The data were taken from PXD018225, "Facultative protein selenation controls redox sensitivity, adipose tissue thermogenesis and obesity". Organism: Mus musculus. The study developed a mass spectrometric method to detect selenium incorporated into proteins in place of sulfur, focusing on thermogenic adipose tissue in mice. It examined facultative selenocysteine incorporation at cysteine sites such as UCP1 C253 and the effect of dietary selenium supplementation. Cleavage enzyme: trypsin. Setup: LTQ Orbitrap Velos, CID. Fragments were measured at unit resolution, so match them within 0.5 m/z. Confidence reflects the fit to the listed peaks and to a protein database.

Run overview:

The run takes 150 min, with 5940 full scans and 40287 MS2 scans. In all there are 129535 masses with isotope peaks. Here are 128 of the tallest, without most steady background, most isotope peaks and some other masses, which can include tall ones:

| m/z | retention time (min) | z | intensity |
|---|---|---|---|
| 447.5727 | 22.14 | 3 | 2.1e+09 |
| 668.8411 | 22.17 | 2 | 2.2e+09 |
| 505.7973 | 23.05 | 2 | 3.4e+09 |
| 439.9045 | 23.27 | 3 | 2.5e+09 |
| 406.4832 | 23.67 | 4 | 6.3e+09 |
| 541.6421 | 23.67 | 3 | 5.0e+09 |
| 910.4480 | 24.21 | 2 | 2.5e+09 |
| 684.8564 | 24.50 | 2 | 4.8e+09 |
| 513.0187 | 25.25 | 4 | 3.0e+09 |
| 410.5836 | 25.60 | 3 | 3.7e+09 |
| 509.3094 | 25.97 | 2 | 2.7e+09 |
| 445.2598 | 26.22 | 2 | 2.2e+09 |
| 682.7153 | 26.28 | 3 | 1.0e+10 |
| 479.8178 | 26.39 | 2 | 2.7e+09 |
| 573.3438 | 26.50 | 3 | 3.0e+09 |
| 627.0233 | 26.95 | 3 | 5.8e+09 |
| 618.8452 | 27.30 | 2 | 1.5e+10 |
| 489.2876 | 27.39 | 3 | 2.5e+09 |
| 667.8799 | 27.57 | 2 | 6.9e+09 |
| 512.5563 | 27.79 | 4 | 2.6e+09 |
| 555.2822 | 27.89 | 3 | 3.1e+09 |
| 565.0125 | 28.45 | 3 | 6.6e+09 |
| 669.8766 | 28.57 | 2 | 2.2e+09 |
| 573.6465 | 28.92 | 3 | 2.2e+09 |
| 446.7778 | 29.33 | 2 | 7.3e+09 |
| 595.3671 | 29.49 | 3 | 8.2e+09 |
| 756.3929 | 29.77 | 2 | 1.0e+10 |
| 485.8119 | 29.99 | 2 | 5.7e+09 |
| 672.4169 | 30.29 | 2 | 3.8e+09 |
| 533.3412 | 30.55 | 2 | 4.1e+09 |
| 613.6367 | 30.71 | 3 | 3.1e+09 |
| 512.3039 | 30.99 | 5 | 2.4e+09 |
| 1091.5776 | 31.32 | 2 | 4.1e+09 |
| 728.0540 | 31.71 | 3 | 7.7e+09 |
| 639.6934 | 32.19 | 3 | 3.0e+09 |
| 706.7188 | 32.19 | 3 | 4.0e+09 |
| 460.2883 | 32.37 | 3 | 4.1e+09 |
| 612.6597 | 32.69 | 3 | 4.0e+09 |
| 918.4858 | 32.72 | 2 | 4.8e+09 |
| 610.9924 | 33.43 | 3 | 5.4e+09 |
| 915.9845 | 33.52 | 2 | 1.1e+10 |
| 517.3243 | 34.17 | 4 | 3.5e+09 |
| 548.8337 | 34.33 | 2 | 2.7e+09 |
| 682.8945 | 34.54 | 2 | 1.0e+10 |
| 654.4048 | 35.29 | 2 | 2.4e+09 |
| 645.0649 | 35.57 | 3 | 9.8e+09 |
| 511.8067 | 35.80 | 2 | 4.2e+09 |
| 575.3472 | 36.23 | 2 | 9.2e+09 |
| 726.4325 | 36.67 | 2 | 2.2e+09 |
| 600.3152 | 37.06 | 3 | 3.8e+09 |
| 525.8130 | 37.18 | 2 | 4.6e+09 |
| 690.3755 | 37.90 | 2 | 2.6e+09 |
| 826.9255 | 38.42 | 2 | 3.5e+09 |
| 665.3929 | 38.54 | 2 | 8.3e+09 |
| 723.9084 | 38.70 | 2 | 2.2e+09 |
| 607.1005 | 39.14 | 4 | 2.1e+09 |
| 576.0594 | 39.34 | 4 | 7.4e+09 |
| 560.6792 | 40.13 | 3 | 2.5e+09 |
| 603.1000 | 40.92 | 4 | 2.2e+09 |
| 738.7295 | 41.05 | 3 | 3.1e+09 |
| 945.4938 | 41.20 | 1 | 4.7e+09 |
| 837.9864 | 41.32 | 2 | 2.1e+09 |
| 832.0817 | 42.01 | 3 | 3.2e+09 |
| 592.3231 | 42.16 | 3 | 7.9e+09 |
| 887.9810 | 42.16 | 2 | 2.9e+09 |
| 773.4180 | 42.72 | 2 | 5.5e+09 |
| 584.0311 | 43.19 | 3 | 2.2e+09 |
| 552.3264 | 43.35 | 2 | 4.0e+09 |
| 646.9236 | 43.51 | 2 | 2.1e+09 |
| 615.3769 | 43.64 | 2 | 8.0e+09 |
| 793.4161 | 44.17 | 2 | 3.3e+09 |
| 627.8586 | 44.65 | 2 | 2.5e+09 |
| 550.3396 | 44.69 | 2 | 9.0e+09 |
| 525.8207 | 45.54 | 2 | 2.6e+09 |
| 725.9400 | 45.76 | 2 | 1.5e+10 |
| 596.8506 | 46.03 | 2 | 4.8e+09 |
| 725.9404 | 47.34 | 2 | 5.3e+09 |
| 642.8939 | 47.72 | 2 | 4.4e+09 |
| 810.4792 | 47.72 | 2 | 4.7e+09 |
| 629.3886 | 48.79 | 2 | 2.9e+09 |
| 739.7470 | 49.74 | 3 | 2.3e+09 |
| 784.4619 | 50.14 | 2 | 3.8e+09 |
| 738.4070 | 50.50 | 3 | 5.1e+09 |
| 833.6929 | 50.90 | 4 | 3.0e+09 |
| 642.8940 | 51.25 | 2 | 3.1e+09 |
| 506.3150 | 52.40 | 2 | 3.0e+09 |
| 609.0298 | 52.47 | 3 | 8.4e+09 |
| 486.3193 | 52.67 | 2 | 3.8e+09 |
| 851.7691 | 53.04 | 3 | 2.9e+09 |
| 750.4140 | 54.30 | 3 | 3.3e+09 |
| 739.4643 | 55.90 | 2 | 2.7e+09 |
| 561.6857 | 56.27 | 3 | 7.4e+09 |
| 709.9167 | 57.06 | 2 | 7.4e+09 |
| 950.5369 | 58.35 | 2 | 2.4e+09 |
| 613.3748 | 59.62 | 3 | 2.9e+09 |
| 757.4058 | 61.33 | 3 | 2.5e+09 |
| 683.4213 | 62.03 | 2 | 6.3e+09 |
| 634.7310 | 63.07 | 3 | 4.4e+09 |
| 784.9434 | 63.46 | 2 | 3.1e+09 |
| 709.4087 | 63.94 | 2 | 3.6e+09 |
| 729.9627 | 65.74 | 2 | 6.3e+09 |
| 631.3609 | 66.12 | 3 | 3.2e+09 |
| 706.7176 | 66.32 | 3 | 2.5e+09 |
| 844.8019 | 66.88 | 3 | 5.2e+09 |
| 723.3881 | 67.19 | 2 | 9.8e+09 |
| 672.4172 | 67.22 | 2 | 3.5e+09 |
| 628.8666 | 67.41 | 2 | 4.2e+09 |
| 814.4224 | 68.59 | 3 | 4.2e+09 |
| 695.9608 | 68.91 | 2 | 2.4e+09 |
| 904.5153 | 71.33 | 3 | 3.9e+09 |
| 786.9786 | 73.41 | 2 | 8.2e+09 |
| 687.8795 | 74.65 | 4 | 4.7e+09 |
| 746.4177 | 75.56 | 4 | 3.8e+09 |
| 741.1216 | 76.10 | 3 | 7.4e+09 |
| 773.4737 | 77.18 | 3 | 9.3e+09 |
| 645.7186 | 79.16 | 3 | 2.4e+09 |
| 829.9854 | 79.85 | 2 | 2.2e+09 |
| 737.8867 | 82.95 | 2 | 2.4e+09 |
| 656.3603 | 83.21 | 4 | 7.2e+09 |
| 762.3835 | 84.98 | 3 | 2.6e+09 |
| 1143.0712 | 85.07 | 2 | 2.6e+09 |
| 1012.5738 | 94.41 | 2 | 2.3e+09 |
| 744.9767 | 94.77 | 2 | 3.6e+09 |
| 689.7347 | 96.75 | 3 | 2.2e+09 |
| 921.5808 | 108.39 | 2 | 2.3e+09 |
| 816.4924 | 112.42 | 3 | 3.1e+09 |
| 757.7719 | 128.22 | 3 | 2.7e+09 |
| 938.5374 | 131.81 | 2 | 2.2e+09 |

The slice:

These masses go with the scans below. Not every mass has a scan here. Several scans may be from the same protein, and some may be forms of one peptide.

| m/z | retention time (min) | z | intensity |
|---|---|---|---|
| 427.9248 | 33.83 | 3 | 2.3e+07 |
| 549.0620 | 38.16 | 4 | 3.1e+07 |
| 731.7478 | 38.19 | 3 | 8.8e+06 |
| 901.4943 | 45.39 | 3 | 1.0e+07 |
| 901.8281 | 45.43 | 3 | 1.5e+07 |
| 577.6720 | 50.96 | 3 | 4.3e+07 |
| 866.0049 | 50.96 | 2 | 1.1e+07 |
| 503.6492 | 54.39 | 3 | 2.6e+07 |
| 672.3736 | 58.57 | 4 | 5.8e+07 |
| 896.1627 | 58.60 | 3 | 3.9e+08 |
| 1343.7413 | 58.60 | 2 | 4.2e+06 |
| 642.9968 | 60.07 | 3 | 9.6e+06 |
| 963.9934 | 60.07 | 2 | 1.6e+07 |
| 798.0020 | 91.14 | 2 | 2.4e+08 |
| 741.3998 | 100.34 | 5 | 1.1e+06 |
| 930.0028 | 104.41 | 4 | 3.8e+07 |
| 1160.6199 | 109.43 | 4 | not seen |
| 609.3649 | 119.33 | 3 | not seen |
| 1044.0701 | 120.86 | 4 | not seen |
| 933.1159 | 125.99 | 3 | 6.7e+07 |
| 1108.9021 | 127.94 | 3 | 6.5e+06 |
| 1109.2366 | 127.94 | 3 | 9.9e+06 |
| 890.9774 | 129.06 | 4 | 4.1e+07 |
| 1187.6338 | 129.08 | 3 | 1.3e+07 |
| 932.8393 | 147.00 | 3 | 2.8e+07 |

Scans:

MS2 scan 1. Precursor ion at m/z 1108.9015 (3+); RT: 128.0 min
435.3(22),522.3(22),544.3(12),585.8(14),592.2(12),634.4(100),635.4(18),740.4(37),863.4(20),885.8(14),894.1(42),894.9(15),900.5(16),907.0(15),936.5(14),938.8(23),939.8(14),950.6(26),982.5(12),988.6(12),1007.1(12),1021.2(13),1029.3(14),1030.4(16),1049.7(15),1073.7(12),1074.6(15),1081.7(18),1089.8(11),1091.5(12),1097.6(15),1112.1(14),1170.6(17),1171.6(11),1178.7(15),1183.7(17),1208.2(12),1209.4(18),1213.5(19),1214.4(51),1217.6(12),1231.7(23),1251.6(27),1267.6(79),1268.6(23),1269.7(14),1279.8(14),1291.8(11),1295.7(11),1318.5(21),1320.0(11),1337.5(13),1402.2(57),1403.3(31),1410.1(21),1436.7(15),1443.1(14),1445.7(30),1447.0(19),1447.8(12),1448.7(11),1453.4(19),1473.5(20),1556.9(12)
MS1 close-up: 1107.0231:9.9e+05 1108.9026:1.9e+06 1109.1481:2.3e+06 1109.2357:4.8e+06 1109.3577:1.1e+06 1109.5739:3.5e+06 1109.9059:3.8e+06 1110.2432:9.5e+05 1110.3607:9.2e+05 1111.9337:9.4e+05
Rank 1: [+229.1629]-NSLPVPVLETYNSC[+125.0477]DAPPPLNNLSPYR - 0.99
Protein: Actin-binding protein WASF2 (Wasf2, Q8BH43)
Annotation:
435.3: y3
522.3: y4
544.3: b3
585.8: y10^2+
634.4: y11^2+
740.4: b5
863.4: y7
936.5: b7 or b14^2+
1049.7: b8
1073.7: y9
1170.6: y10
1171.6: y10 iso1
1178.7: b9
1231.7: b20^2+
1267.6: y11
1268.6: y11 iso1
1279.8: b10 or b21-18^2+
1402.2: b23^2+
1436.7: b24-18^2+ or y13-17
1445.7: b24^2+
1556.9: b12

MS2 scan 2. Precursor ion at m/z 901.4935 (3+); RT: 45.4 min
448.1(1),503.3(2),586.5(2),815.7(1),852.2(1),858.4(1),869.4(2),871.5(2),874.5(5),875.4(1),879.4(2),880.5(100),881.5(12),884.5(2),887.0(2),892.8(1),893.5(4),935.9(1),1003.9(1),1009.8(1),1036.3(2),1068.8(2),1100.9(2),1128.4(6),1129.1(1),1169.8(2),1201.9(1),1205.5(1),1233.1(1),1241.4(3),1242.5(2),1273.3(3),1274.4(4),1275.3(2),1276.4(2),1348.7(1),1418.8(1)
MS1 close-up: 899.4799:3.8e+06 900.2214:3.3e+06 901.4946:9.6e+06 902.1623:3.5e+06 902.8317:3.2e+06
Rank 1: [+229.1629]-AM[+15.9949]PSNSPVAALAATGK[+229.1629]EEGLSAR - 0.90
Protein: Vesicle-associated membrane protein-associated protein B (Vapb, Q9QY76)
Annotation:
1128.4: y21^2+

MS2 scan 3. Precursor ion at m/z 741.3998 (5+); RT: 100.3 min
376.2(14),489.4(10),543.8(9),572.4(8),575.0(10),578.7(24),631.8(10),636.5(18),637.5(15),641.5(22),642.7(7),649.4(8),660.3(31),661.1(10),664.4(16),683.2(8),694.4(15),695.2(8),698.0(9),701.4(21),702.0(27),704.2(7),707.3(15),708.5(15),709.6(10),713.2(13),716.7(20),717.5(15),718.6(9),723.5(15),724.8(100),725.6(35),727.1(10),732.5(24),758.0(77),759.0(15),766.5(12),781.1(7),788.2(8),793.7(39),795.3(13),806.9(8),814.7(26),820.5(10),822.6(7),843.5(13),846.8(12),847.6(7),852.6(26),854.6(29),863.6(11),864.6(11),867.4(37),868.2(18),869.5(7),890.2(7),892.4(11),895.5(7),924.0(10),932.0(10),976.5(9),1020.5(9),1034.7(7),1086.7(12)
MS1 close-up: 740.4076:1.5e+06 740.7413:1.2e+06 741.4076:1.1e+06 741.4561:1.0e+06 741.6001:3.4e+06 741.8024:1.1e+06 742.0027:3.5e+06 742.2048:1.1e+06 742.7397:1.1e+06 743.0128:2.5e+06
Rank 1: [+229.1629]-YASIC[+125.0477]QQNGIVPIVEPEILPDGDHDLK[+229.1629]R - 0.90
Protein: Fructose-bisphosphate aldolase A (Aldoa, P05064) (or a close relative)
Annotation:
641.5: y9^2+
660.3: b9^2+
664.4: b4
698.0: y10^2+
724.8: y17^3+
758.0: y18^3+
867.4: y13^2+
892.4: b5
895.5: y22^3+
1020.5: b6
1086.7: y17^2+

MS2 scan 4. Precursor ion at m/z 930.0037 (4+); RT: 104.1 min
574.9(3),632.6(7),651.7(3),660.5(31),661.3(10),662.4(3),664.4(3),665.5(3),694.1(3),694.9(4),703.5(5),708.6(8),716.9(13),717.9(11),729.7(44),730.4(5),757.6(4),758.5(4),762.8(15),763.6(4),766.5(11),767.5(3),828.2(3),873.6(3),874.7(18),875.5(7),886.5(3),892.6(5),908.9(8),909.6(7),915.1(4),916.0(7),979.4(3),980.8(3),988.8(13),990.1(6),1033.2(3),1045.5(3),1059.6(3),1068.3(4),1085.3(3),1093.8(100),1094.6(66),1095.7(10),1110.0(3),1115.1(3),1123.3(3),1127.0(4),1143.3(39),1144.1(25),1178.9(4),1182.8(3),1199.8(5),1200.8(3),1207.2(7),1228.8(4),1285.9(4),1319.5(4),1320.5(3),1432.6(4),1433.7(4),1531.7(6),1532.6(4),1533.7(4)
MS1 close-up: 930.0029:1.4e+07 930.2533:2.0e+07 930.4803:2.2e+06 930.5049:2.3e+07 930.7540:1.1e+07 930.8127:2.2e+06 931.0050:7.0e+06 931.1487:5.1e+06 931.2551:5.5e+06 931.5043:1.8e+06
Rank 1: unidentified

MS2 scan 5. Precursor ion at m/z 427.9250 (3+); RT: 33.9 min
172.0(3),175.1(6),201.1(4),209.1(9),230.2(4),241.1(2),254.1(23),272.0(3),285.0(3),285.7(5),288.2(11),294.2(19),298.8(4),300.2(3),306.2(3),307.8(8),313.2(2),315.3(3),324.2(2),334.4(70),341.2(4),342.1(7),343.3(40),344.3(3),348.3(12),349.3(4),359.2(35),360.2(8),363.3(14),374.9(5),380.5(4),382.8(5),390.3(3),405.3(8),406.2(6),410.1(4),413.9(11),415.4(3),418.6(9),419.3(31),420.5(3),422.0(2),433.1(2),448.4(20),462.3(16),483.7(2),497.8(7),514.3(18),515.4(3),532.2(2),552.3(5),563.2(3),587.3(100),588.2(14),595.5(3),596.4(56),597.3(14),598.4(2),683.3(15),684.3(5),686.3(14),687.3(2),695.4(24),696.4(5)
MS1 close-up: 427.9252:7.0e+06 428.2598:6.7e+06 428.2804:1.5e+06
Rank 1: [+229.1629]-LAPALC[+125.0477]ALR - 0.99
Protein: Uncharacterized protein (Gm9857, Q9CVZ3)
Annotation:
175.1: y1
288.2: y2
294.2: y4^2+
341.2: y3-18
343.3: b1
348.3: b5^2+
359.2: y3
360.2: y3 iso1
462.3: b6^2+
587.3: y4
588.2: y4 iso1
683.3: y5-17
684.3: y5-17 iso1
695.4: b5
696.4: b5 iso1

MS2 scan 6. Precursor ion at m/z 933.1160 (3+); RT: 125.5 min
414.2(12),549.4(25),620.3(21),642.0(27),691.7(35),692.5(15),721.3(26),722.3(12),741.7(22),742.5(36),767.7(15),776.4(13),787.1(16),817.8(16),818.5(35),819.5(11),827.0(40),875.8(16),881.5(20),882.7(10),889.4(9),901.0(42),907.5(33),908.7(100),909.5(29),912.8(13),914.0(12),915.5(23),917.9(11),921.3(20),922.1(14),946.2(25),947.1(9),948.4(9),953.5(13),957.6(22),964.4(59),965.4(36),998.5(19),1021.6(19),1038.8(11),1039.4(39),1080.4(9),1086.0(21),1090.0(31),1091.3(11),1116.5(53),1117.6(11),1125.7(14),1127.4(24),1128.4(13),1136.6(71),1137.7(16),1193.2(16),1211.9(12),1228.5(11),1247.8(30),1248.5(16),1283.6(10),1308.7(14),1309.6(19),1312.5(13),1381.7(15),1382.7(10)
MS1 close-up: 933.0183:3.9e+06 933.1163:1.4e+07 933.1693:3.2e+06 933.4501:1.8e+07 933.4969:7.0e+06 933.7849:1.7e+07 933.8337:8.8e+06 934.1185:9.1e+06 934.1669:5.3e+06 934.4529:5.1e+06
Rank 1: [+229.1629]-LVSSPC[+125.0477]C[+125.0477]IVTSTYGWTANMER - 0.90
Protein: Heat shock protein HSP 90-beta (Hsp90ab1, P11499)
Annotation:
549.4: y4
620.3: y5
721.3: y6
722.3: y6 iso1
776.4: b11-18^2+
827.0: b12-18^2+
889.4: y7-18
907.5: y7
908.7: b13-18^2+
946.2: b14^2+
964.4: y8
965.4: y8 iso1
1039.4: b15^2+
1090.0: b16^2+
1091.3: y17^2+
1127.4: y9
1128.4: y9 iso1
1228.5: y10
1247.8: b19^2+
1381.7: b9
1382.7: b9 iso1

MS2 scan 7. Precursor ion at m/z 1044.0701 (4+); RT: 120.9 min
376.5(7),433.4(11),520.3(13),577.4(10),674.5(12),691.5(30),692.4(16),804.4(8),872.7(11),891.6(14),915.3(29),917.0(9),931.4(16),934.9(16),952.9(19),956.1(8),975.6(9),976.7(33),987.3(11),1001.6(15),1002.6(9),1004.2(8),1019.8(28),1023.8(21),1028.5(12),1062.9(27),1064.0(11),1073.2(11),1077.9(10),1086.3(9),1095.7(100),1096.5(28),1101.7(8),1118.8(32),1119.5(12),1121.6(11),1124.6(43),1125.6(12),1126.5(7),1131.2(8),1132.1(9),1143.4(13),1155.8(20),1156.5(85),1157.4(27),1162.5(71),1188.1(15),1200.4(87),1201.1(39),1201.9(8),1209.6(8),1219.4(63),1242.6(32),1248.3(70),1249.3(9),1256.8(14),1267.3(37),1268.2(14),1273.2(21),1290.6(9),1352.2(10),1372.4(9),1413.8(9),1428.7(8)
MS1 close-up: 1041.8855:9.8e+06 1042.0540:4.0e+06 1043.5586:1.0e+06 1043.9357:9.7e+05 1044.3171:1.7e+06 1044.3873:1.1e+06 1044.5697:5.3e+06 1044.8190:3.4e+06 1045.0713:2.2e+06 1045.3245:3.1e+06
Rank 1: not identified

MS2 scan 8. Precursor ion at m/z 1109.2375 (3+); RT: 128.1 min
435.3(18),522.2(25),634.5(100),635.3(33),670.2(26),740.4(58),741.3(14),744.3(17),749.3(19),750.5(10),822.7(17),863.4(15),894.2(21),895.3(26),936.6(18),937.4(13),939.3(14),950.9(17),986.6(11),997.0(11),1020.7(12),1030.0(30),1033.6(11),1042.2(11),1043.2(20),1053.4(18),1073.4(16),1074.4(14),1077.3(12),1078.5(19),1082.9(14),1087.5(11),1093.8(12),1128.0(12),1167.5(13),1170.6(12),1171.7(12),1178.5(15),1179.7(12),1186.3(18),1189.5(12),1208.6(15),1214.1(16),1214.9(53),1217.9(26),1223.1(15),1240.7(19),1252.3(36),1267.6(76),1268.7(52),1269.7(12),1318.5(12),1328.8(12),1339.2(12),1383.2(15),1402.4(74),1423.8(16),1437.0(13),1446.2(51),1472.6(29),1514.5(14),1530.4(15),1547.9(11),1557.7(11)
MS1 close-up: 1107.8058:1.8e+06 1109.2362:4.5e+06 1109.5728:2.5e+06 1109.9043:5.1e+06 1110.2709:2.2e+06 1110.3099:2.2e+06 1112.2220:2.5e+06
Rank 1: [+229.1629]-NSLPVPVLETYNSC[+125.0477]DAPPPLNNLSPYR selected as M+1 - 0.50; else [+229.1629]-NSLPVPVLETYN[+0.9840]SC[+125.0477]DAPPPLNNLSPYR - 0.25; else [+229.1629]-N[+0.9840]SLPVPVLETYNSC[+125.0477]DAPPPLNNLSPYR - 0.15
The 1 Da shift has two readings: isotope or deamidation.
Protein: Actin-binding protein WASF2 (Wasf2, Q8BH43)
Annotation under the best match:
435.3: y3
522.2: y4
634.5: y11^2+
635.3: y5
740.4: b5
741.3: b5 iso1
749.3: y6
750.5: y6 iso1
822.7: b13^2+
863.4: y7
936.6: b7 or b14^2+
1030.0: b16^2+
1078.5: b17^2+
1170.6: y10
1178.5: b9
1179.7: b9 iso1
1267.6: y11
1268.7: y11 iso1
1402.4: b23^2+
1446.2: b24^2+

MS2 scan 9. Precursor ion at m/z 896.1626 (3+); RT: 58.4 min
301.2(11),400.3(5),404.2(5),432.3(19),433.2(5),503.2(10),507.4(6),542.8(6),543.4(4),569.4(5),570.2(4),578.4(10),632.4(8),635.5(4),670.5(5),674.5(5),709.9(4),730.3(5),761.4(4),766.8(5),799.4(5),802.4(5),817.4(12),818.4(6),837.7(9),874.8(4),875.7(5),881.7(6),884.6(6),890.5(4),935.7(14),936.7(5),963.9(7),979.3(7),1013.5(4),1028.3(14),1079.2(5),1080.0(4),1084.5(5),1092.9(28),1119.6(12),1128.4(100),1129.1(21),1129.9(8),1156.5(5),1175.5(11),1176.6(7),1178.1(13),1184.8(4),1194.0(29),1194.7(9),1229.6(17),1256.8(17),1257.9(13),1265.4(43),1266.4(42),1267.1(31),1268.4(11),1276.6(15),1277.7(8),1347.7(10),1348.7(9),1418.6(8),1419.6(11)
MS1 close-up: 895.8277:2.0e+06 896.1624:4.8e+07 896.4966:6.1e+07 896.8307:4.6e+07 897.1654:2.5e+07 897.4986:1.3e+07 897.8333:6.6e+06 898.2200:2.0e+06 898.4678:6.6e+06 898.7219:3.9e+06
Rank 1: [+229.1629]-AMPSNSPVAALAATGK[+229.1629]EEGLSAR - 0.99
Protein: Vesicle-associated membrane protein-associated protein B (Vapb, Q9QY76)
Annotation:
301.2: b1
404.2: a2
432.3: b2
433.2: b2 iso1
503.2: y5
578.4: b10^2+
632.4: y6
670.5: b12^2+
674.5: y11^2+
709.9: y12^2+
730.3: b5
761.4: y7
799.4: b6-18
817.4: b6
818.4: b6 iso1
837.7: y15^2+
935.7: y17^2+
1013.5: b8
1028.3: b17^2+
1084.5: b9
1092.9: b18^2+
1128.4: y21^2+
1175.5: y9
1176.6: y9 iso1
1178.1: b20^2+
1194.0: y22^2+
1256.8: b22^2+
1268.4: b11
1276.6: y10
1277.7: y10 iso1
1347.7: y11
1348.7: y11 iso1
1418.6: y12

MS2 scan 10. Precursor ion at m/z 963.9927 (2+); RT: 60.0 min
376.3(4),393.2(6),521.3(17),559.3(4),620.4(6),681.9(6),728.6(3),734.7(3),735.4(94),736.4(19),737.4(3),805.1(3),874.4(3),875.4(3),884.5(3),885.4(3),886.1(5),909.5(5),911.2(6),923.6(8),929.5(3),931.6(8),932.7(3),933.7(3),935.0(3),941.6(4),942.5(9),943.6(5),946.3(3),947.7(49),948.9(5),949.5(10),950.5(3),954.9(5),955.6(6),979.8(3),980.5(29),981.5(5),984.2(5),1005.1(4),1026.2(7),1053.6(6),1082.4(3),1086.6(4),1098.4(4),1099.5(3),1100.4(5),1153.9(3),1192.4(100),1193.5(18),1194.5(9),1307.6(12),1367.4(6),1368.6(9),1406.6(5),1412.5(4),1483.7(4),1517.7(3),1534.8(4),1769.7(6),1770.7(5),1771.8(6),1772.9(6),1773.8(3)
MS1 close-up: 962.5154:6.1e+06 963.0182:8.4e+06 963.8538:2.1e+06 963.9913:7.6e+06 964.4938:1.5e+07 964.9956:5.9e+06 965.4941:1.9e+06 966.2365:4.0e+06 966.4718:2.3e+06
Rank 1: [+229.1629]-YQVDPDAC[+125.0477]FSAK[+229.1629] - 0.99
Protein: Non-selective voltage-gated ion channel VDAC1 (Vdac1, Q60932)
Annotation:
376.3: y1
393.2: b1
521.3: b2
620.4: b3
735.4: b4
736.4: b4 iso1
909.5: y5
929.5: b6-18
947.7: b6
980.5: y6
981.5: y6 iso1
1192.4: y8
1193.5: y8 iso1
1307.6: y9
1406.6: y10
1517.7: y11-17

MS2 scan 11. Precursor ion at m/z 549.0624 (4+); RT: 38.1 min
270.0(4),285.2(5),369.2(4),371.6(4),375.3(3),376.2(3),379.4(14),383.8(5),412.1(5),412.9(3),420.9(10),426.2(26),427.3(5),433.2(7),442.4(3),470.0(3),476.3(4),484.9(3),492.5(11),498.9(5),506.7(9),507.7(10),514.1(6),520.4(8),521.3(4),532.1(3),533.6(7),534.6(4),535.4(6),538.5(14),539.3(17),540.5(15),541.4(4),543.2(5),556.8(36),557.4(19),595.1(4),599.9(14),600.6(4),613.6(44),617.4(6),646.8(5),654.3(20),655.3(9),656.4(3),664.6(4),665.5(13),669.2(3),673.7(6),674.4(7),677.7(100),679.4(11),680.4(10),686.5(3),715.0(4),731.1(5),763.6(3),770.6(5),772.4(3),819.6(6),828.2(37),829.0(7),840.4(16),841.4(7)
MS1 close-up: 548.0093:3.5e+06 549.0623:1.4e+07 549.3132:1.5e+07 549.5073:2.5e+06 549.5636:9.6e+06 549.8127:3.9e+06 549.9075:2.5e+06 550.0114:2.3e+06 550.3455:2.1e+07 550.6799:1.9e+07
Rank 1: [+229.1629]-VAK[+229.1629]PEELQWDLGGHR - 0.99
Protein: Rho guanine nucleotide exchange factor 40 (Arhgef40, Q3UPH7)
Annotation:
369.2: y3
379.4: b3^2+
420.9: y7^2+
426.2: y4
427.3: y4 iso1
492.5: b5^2+
539.3: y5
556.8: b6^2+
613.6: b7^2+
654.3: y6
655.3: y6 iso1
677.7: b8^2+
828.2: b10^2+
840.4: y7
841.4: y7 iso1

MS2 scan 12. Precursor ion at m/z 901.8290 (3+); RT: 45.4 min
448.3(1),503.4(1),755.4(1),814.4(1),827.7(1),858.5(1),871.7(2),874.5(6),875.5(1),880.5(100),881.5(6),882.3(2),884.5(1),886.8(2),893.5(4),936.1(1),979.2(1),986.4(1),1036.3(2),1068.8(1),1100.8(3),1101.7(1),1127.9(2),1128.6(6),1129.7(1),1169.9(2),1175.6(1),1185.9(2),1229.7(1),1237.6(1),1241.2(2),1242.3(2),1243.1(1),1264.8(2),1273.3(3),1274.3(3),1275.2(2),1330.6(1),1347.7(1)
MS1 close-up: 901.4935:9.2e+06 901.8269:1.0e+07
Rank 1: [+229.1629]-AM[+15.9949]PSNSPVAALAATGK[+229.1629]EEGLSAR selected as M+1 - 0.80
Protein: Vesicle-associated membrane protein-associated protein B (Vapb, Q9QY76), if the peptide is right
Annotation:
1128.6: y21^2+

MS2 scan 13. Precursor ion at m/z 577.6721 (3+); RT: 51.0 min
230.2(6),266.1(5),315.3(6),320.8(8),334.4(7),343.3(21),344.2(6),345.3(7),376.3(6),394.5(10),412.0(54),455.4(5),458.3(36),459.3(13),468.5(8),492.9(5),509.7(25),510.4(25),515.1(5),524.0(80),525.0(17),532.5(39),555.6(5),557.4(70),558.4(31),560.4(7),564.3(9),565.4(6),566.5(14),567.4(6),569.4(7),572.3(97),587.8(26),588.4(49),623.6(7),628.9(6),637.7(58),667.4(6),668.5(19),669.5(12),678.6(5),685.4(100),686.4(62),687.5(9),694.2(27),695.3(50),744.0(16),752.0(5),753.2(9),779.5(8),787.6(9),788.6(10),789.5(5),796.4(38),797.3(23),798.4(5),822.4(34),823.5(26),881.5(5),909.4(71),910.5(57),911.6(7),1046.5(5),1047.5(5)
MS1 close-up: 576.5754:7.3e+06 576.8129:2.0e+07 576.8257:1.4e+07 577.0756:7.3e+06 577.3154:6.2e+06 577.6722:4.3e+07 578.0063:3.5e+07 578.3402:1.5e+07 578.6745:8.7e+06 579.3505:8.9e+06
Rank 1: [+229.1629]-LPC[+125.0477]QLHQVIVAR - 0.99
Protein: Calpain-2 catalytic subunit (Capn2, O08529)
Annotation:
315.3: a1
343.3: b1
345.3: y3
412.0: y7^2+
458.3: y4
459.3: y4 iso1
468.5: y8^2+
524.0: b6^2+
532.5: y9^2+
557.4: y5
558.4: y5 iso1
587.8: b7^2+
637.7: b8^2+
668.5: b3 or y6-17
685.4: y6
694.2: b9^2+
695.3: y11^2+
796.4: b4
797.3: b4 iso1
822.4: y7
881.5: a5
909.4: b5
1046.5: b6

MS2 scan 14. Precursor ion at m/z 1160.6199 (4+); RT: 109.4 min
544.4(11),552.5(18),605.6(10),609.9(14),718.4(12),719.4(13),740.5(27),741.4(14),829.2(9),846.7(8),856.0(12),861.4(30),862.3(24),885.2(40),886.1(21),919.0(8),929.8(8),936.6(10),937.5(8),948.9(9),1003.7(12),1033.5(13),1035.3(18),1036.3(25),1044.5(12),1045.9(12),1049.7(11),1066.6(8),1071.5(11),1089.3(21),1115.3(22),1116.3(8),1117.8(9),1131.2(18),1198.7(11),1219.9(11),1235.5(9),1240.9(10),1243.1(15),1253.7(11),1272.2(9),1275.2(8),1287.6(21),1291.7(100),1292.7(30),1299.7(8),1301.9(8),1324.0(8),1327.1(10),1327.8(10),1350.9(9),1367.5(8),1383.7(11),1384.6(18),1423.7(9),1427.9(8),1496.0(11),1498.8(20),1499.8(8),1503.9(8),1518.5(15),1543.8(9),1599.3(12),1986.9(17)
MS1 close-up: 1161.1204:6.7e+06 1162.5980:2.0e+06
Against scan 1, the neutral mass is about 1314.77 Da heavier. Recurring here: that scan's b3, b5 and b8. Moved by the same mass, divided by the ion's charge: that scan's y10^2+ to 1243.1 (y18^2+ here), y11^2+ to 1291.7 (y19^2+ here).
Rank 1: [+229.1629]-NSLPVPVLETYNSC[+125.0477]DAPPPLNNLSPYRDDGK[+229.1629]EALK[+229.1629] - 0.90
Protein: Actin-binding protein WASF2 (Wasf2, Q8BH43)
Annotation:
544.4: b3
552.5: y6^2+
609.9: y7^2+
740.5: b5
741.4: b5 iso1
885.2: y20^3+
919.0: y12^2+
936.6: b7
1049.7: b8
1066.6: y24^3+
1117.8: b18-18^2+
1235.5: y28^3+
1243.1: y18^2+
1291.7: y19^2+
1327.1: y20^2+
1384.6: y21^2+ or b33^3+
1498.8: y22^2+
1599.3: y24^2+
1986.9: b15

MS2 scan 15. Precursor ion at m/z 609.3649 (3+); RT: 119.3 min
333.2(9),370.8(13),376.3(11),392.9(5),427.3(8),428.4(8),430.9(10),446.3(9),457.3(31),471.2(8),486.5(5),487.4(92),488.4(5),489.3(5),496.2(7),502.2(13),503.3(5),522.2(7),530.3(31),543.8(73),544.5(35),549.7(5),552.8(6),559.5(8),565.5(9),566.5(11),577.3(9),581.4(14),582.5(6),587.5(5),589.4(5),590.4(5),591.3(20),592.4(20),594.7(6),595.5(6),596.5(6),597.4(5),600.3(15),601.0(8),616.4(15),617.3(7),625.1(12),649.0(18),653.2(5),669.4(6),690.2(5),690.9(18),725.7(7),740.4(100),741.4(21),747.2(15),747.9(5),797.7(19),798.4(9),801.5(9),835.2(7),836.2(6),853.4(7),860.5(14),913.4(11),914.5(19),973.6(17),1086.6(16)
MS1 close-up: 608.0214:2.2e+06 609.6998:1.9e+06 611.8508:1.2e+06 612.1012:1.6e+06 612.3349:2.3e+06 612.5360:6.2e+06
Rank 1: [+229.1629]-SVTFPVLLPIPGSNR - 0.90
Protein: Trafficking protein, kinesin binding 2 (Trak2, Q6P9N8)
Annotation:
370.8: y7^2+
376.3: y3
427.3: y8^2+
430.9: b6^2+
487.4: b7^2+
530.3: y5
543.8: b8^2+
592.4: b9^2+
649.0: b10^2+
740.4: y7
741.4: y7 iso1
853.4: y8
860.5: b6
973.6: b7
1086.6: b8

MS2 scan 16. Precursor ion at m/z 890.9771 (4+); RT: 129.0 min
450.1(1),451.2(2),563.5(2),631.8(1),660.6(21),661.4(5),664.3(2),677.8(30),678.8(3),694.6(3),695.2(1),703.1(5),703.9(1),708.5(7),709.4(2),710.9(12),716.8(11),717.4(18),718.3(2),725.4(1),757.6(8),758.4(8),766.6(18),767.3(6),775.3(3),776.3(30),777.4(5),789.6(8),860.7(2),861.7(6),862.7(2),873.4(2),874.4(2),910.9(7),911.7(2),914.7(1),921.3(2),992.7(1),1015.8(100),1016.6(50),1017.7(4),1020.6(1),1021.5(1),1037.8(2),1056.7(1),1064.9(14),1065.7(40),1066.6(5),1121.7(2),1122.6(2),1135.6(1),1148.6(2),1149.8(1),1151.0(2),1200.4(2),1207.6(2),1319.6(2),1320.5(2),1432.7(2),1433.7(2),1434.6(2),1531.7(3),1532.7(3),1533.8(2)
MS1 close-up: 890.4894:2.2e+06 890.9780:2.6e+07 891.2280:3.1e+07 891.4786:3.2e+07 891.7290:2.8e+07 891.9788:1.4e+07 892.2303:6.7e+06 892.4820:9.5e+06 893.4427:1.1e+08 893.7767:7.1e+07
Compared with scan 3, the neutral mass is about 142.08 Da lighter. The peaks in common include that scan's b4 and b9^2+. Shifted by that mass, divided by the ion's charge: scan 3's y17^2+ to 1015.8 (y16^2+ here), y17^3+ to 677.8 (y16^3+ here), y18^3+ to 710.9 (y17^3+ here).
Rank 1: [+229.1629]-YASIC[+125.0477]QQNGIVPIVE[+14.0157]PEILPDGDHDLK[+229.1629] - 0.85
Protein: Fructose-bisphosphate aldolase A (Aldoa, P05064) (or a close relative)
Annotation:
660.6: b9^2+
664.3: b4
677.8: y16^3+
710.9: y17^3+
716.8: b10^2+
766.6: b11^2+
767.3: y19^3+
789.6: y12^2+
1015.8: y16^2+
1064.9: y17^2+
1148.6: b7
1207.6: y20^2+
1432.7: b10
1433.7: b10 iso1
1531.7: b11
1532.7: b11 iso1

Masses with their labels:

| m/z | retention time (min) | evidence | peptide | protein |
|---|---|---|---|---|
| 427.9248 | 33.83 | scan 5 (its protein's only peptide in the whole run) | [+229.1629]-LAPALC[+125.0477]ALR | Uncharacterized protein (Q9CVZ3) (rests on one peptide) |
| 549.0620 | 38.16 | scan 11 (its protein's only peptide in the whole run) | [+229.1629]-VAK[+229.1629]PEELQWDLGGHR | Arhgef40 (rests on one peptide) |
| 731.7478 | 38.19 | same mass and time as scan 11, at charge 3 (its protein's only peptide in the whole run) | [+229.1629]-VAK[+229.1629]PEELQWDLGGHR | Arhgef40 (rests on one peptide) |
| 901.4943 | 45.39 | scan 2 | [+229.1629]-AM[+15.9949]PSNSPVAALAATGK[+229.1629]EEGLSAR | Vapb |
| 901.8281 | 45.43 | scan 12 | [+229.1629]-AM[+15.9949]PSNSPVAALAATGK[+229.1629]EEGLSAR selected as M+1 (uncertain) | Vapb, if the peptide is right |
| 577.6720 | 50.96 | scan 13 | [+229.1629]-LPC[+125.0477]QLHQVIVAR | Capn2 |
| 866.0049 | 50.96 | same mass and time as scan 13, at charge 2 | [+229.1629]-LPC[+125.0477]QLHQVIVAR | Capn2 |
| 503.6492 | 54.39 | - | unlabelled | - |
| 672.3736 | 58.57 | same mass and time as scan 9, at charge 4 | [+229.1629]-AMPSNSPVAALAATGK[+229.1629]EEGLSAR | Vapb |
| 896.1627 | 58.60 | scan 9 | [+229.1629]-AMPSNSPVAALAATGK[+229.1629]EEGLSAR | Vapb |
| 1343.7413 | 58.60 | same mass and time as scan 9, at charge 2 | [+229.1629]-AMPSNSPVAALAATGK[+229.1629]EEGLSAR | Vapb |
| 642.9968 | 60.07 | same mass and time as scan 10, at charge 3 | [+229.1629]-YQVDPDAC[+125.0477]FSAK[+229.1629] | Vdac1 |
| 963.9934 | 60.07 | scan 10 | [+229.1629]-YQVDPDAC[+125.0477]FSAK[+229.1629] | Vdac1 |
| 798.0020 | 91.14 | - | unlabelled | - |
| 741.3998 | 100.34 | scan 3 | [+229.1629]-YASIC[+125.0477]QQNGIVPIVEPEILPDGDHDLK[+229.1629]R | Aldoa (or a close relative) |
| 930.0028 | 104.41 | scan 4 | unlabelled | - |
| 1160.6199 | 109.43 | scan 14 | [+229.1629]-NSLPVPVLETYNSC[+125.0477]DAPPPLNNLSPYRDDGK[+229.1629]EALK[+229.1629] | Wasf2 |
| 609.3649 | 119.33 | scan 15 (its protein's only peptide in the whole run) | [+229.1629]-SVTFPVLLPIPGSNR | Trak2 (rests on one peptide) |
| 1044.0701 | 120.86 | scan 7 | unlabelled | - |
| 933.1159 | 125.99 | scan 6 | [+229.1629]-LVSSPC[+125.0477]C[+125.0477]IVTSTYGWTANMER | Hsp90ab1 |
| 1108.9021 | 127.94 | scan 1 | [+229.1629]-NSLPVPVLETYNSC[+125.0477]DAPPPLNNLSPYR | Wasf2 |
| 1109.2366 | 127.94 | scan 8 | [+229.1629]-NSLPVPVLETYNSC[+125.0477]DAPPPLNNLSPYR selected as M+1 (uncertain) | Wasf2 |
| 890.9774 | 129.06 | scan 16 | [+229.1629]-YASIC[+125.0477]QQNGIVPIVE[+14.0157]PEILPDGDHDLK[+229.1629] | Aldoa (or a close relative) |
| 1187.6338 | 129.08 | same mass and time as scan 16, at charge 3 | [+229.1629]-YASIC[+125.0477]QQNGIVPIVE[+14.0157]PEILPDGDHDLK[+229.1629] | Aldoa (or a close relative) |
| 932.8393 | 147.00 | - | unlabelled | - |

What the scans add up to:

- Scans 1, 8 and 14: 2 peptides of Actin-binding protein WASF2 (Wasf2, Q8BH43). These scans cover residues 114-148 of its 497 residues.
- Scans 3 and 16: 2 peptides of Fructose-bisphosphate aldolase A (Aldoa, P05064). These scans cover residues 174-201 of its 364 residues. Each could also come from a close relative.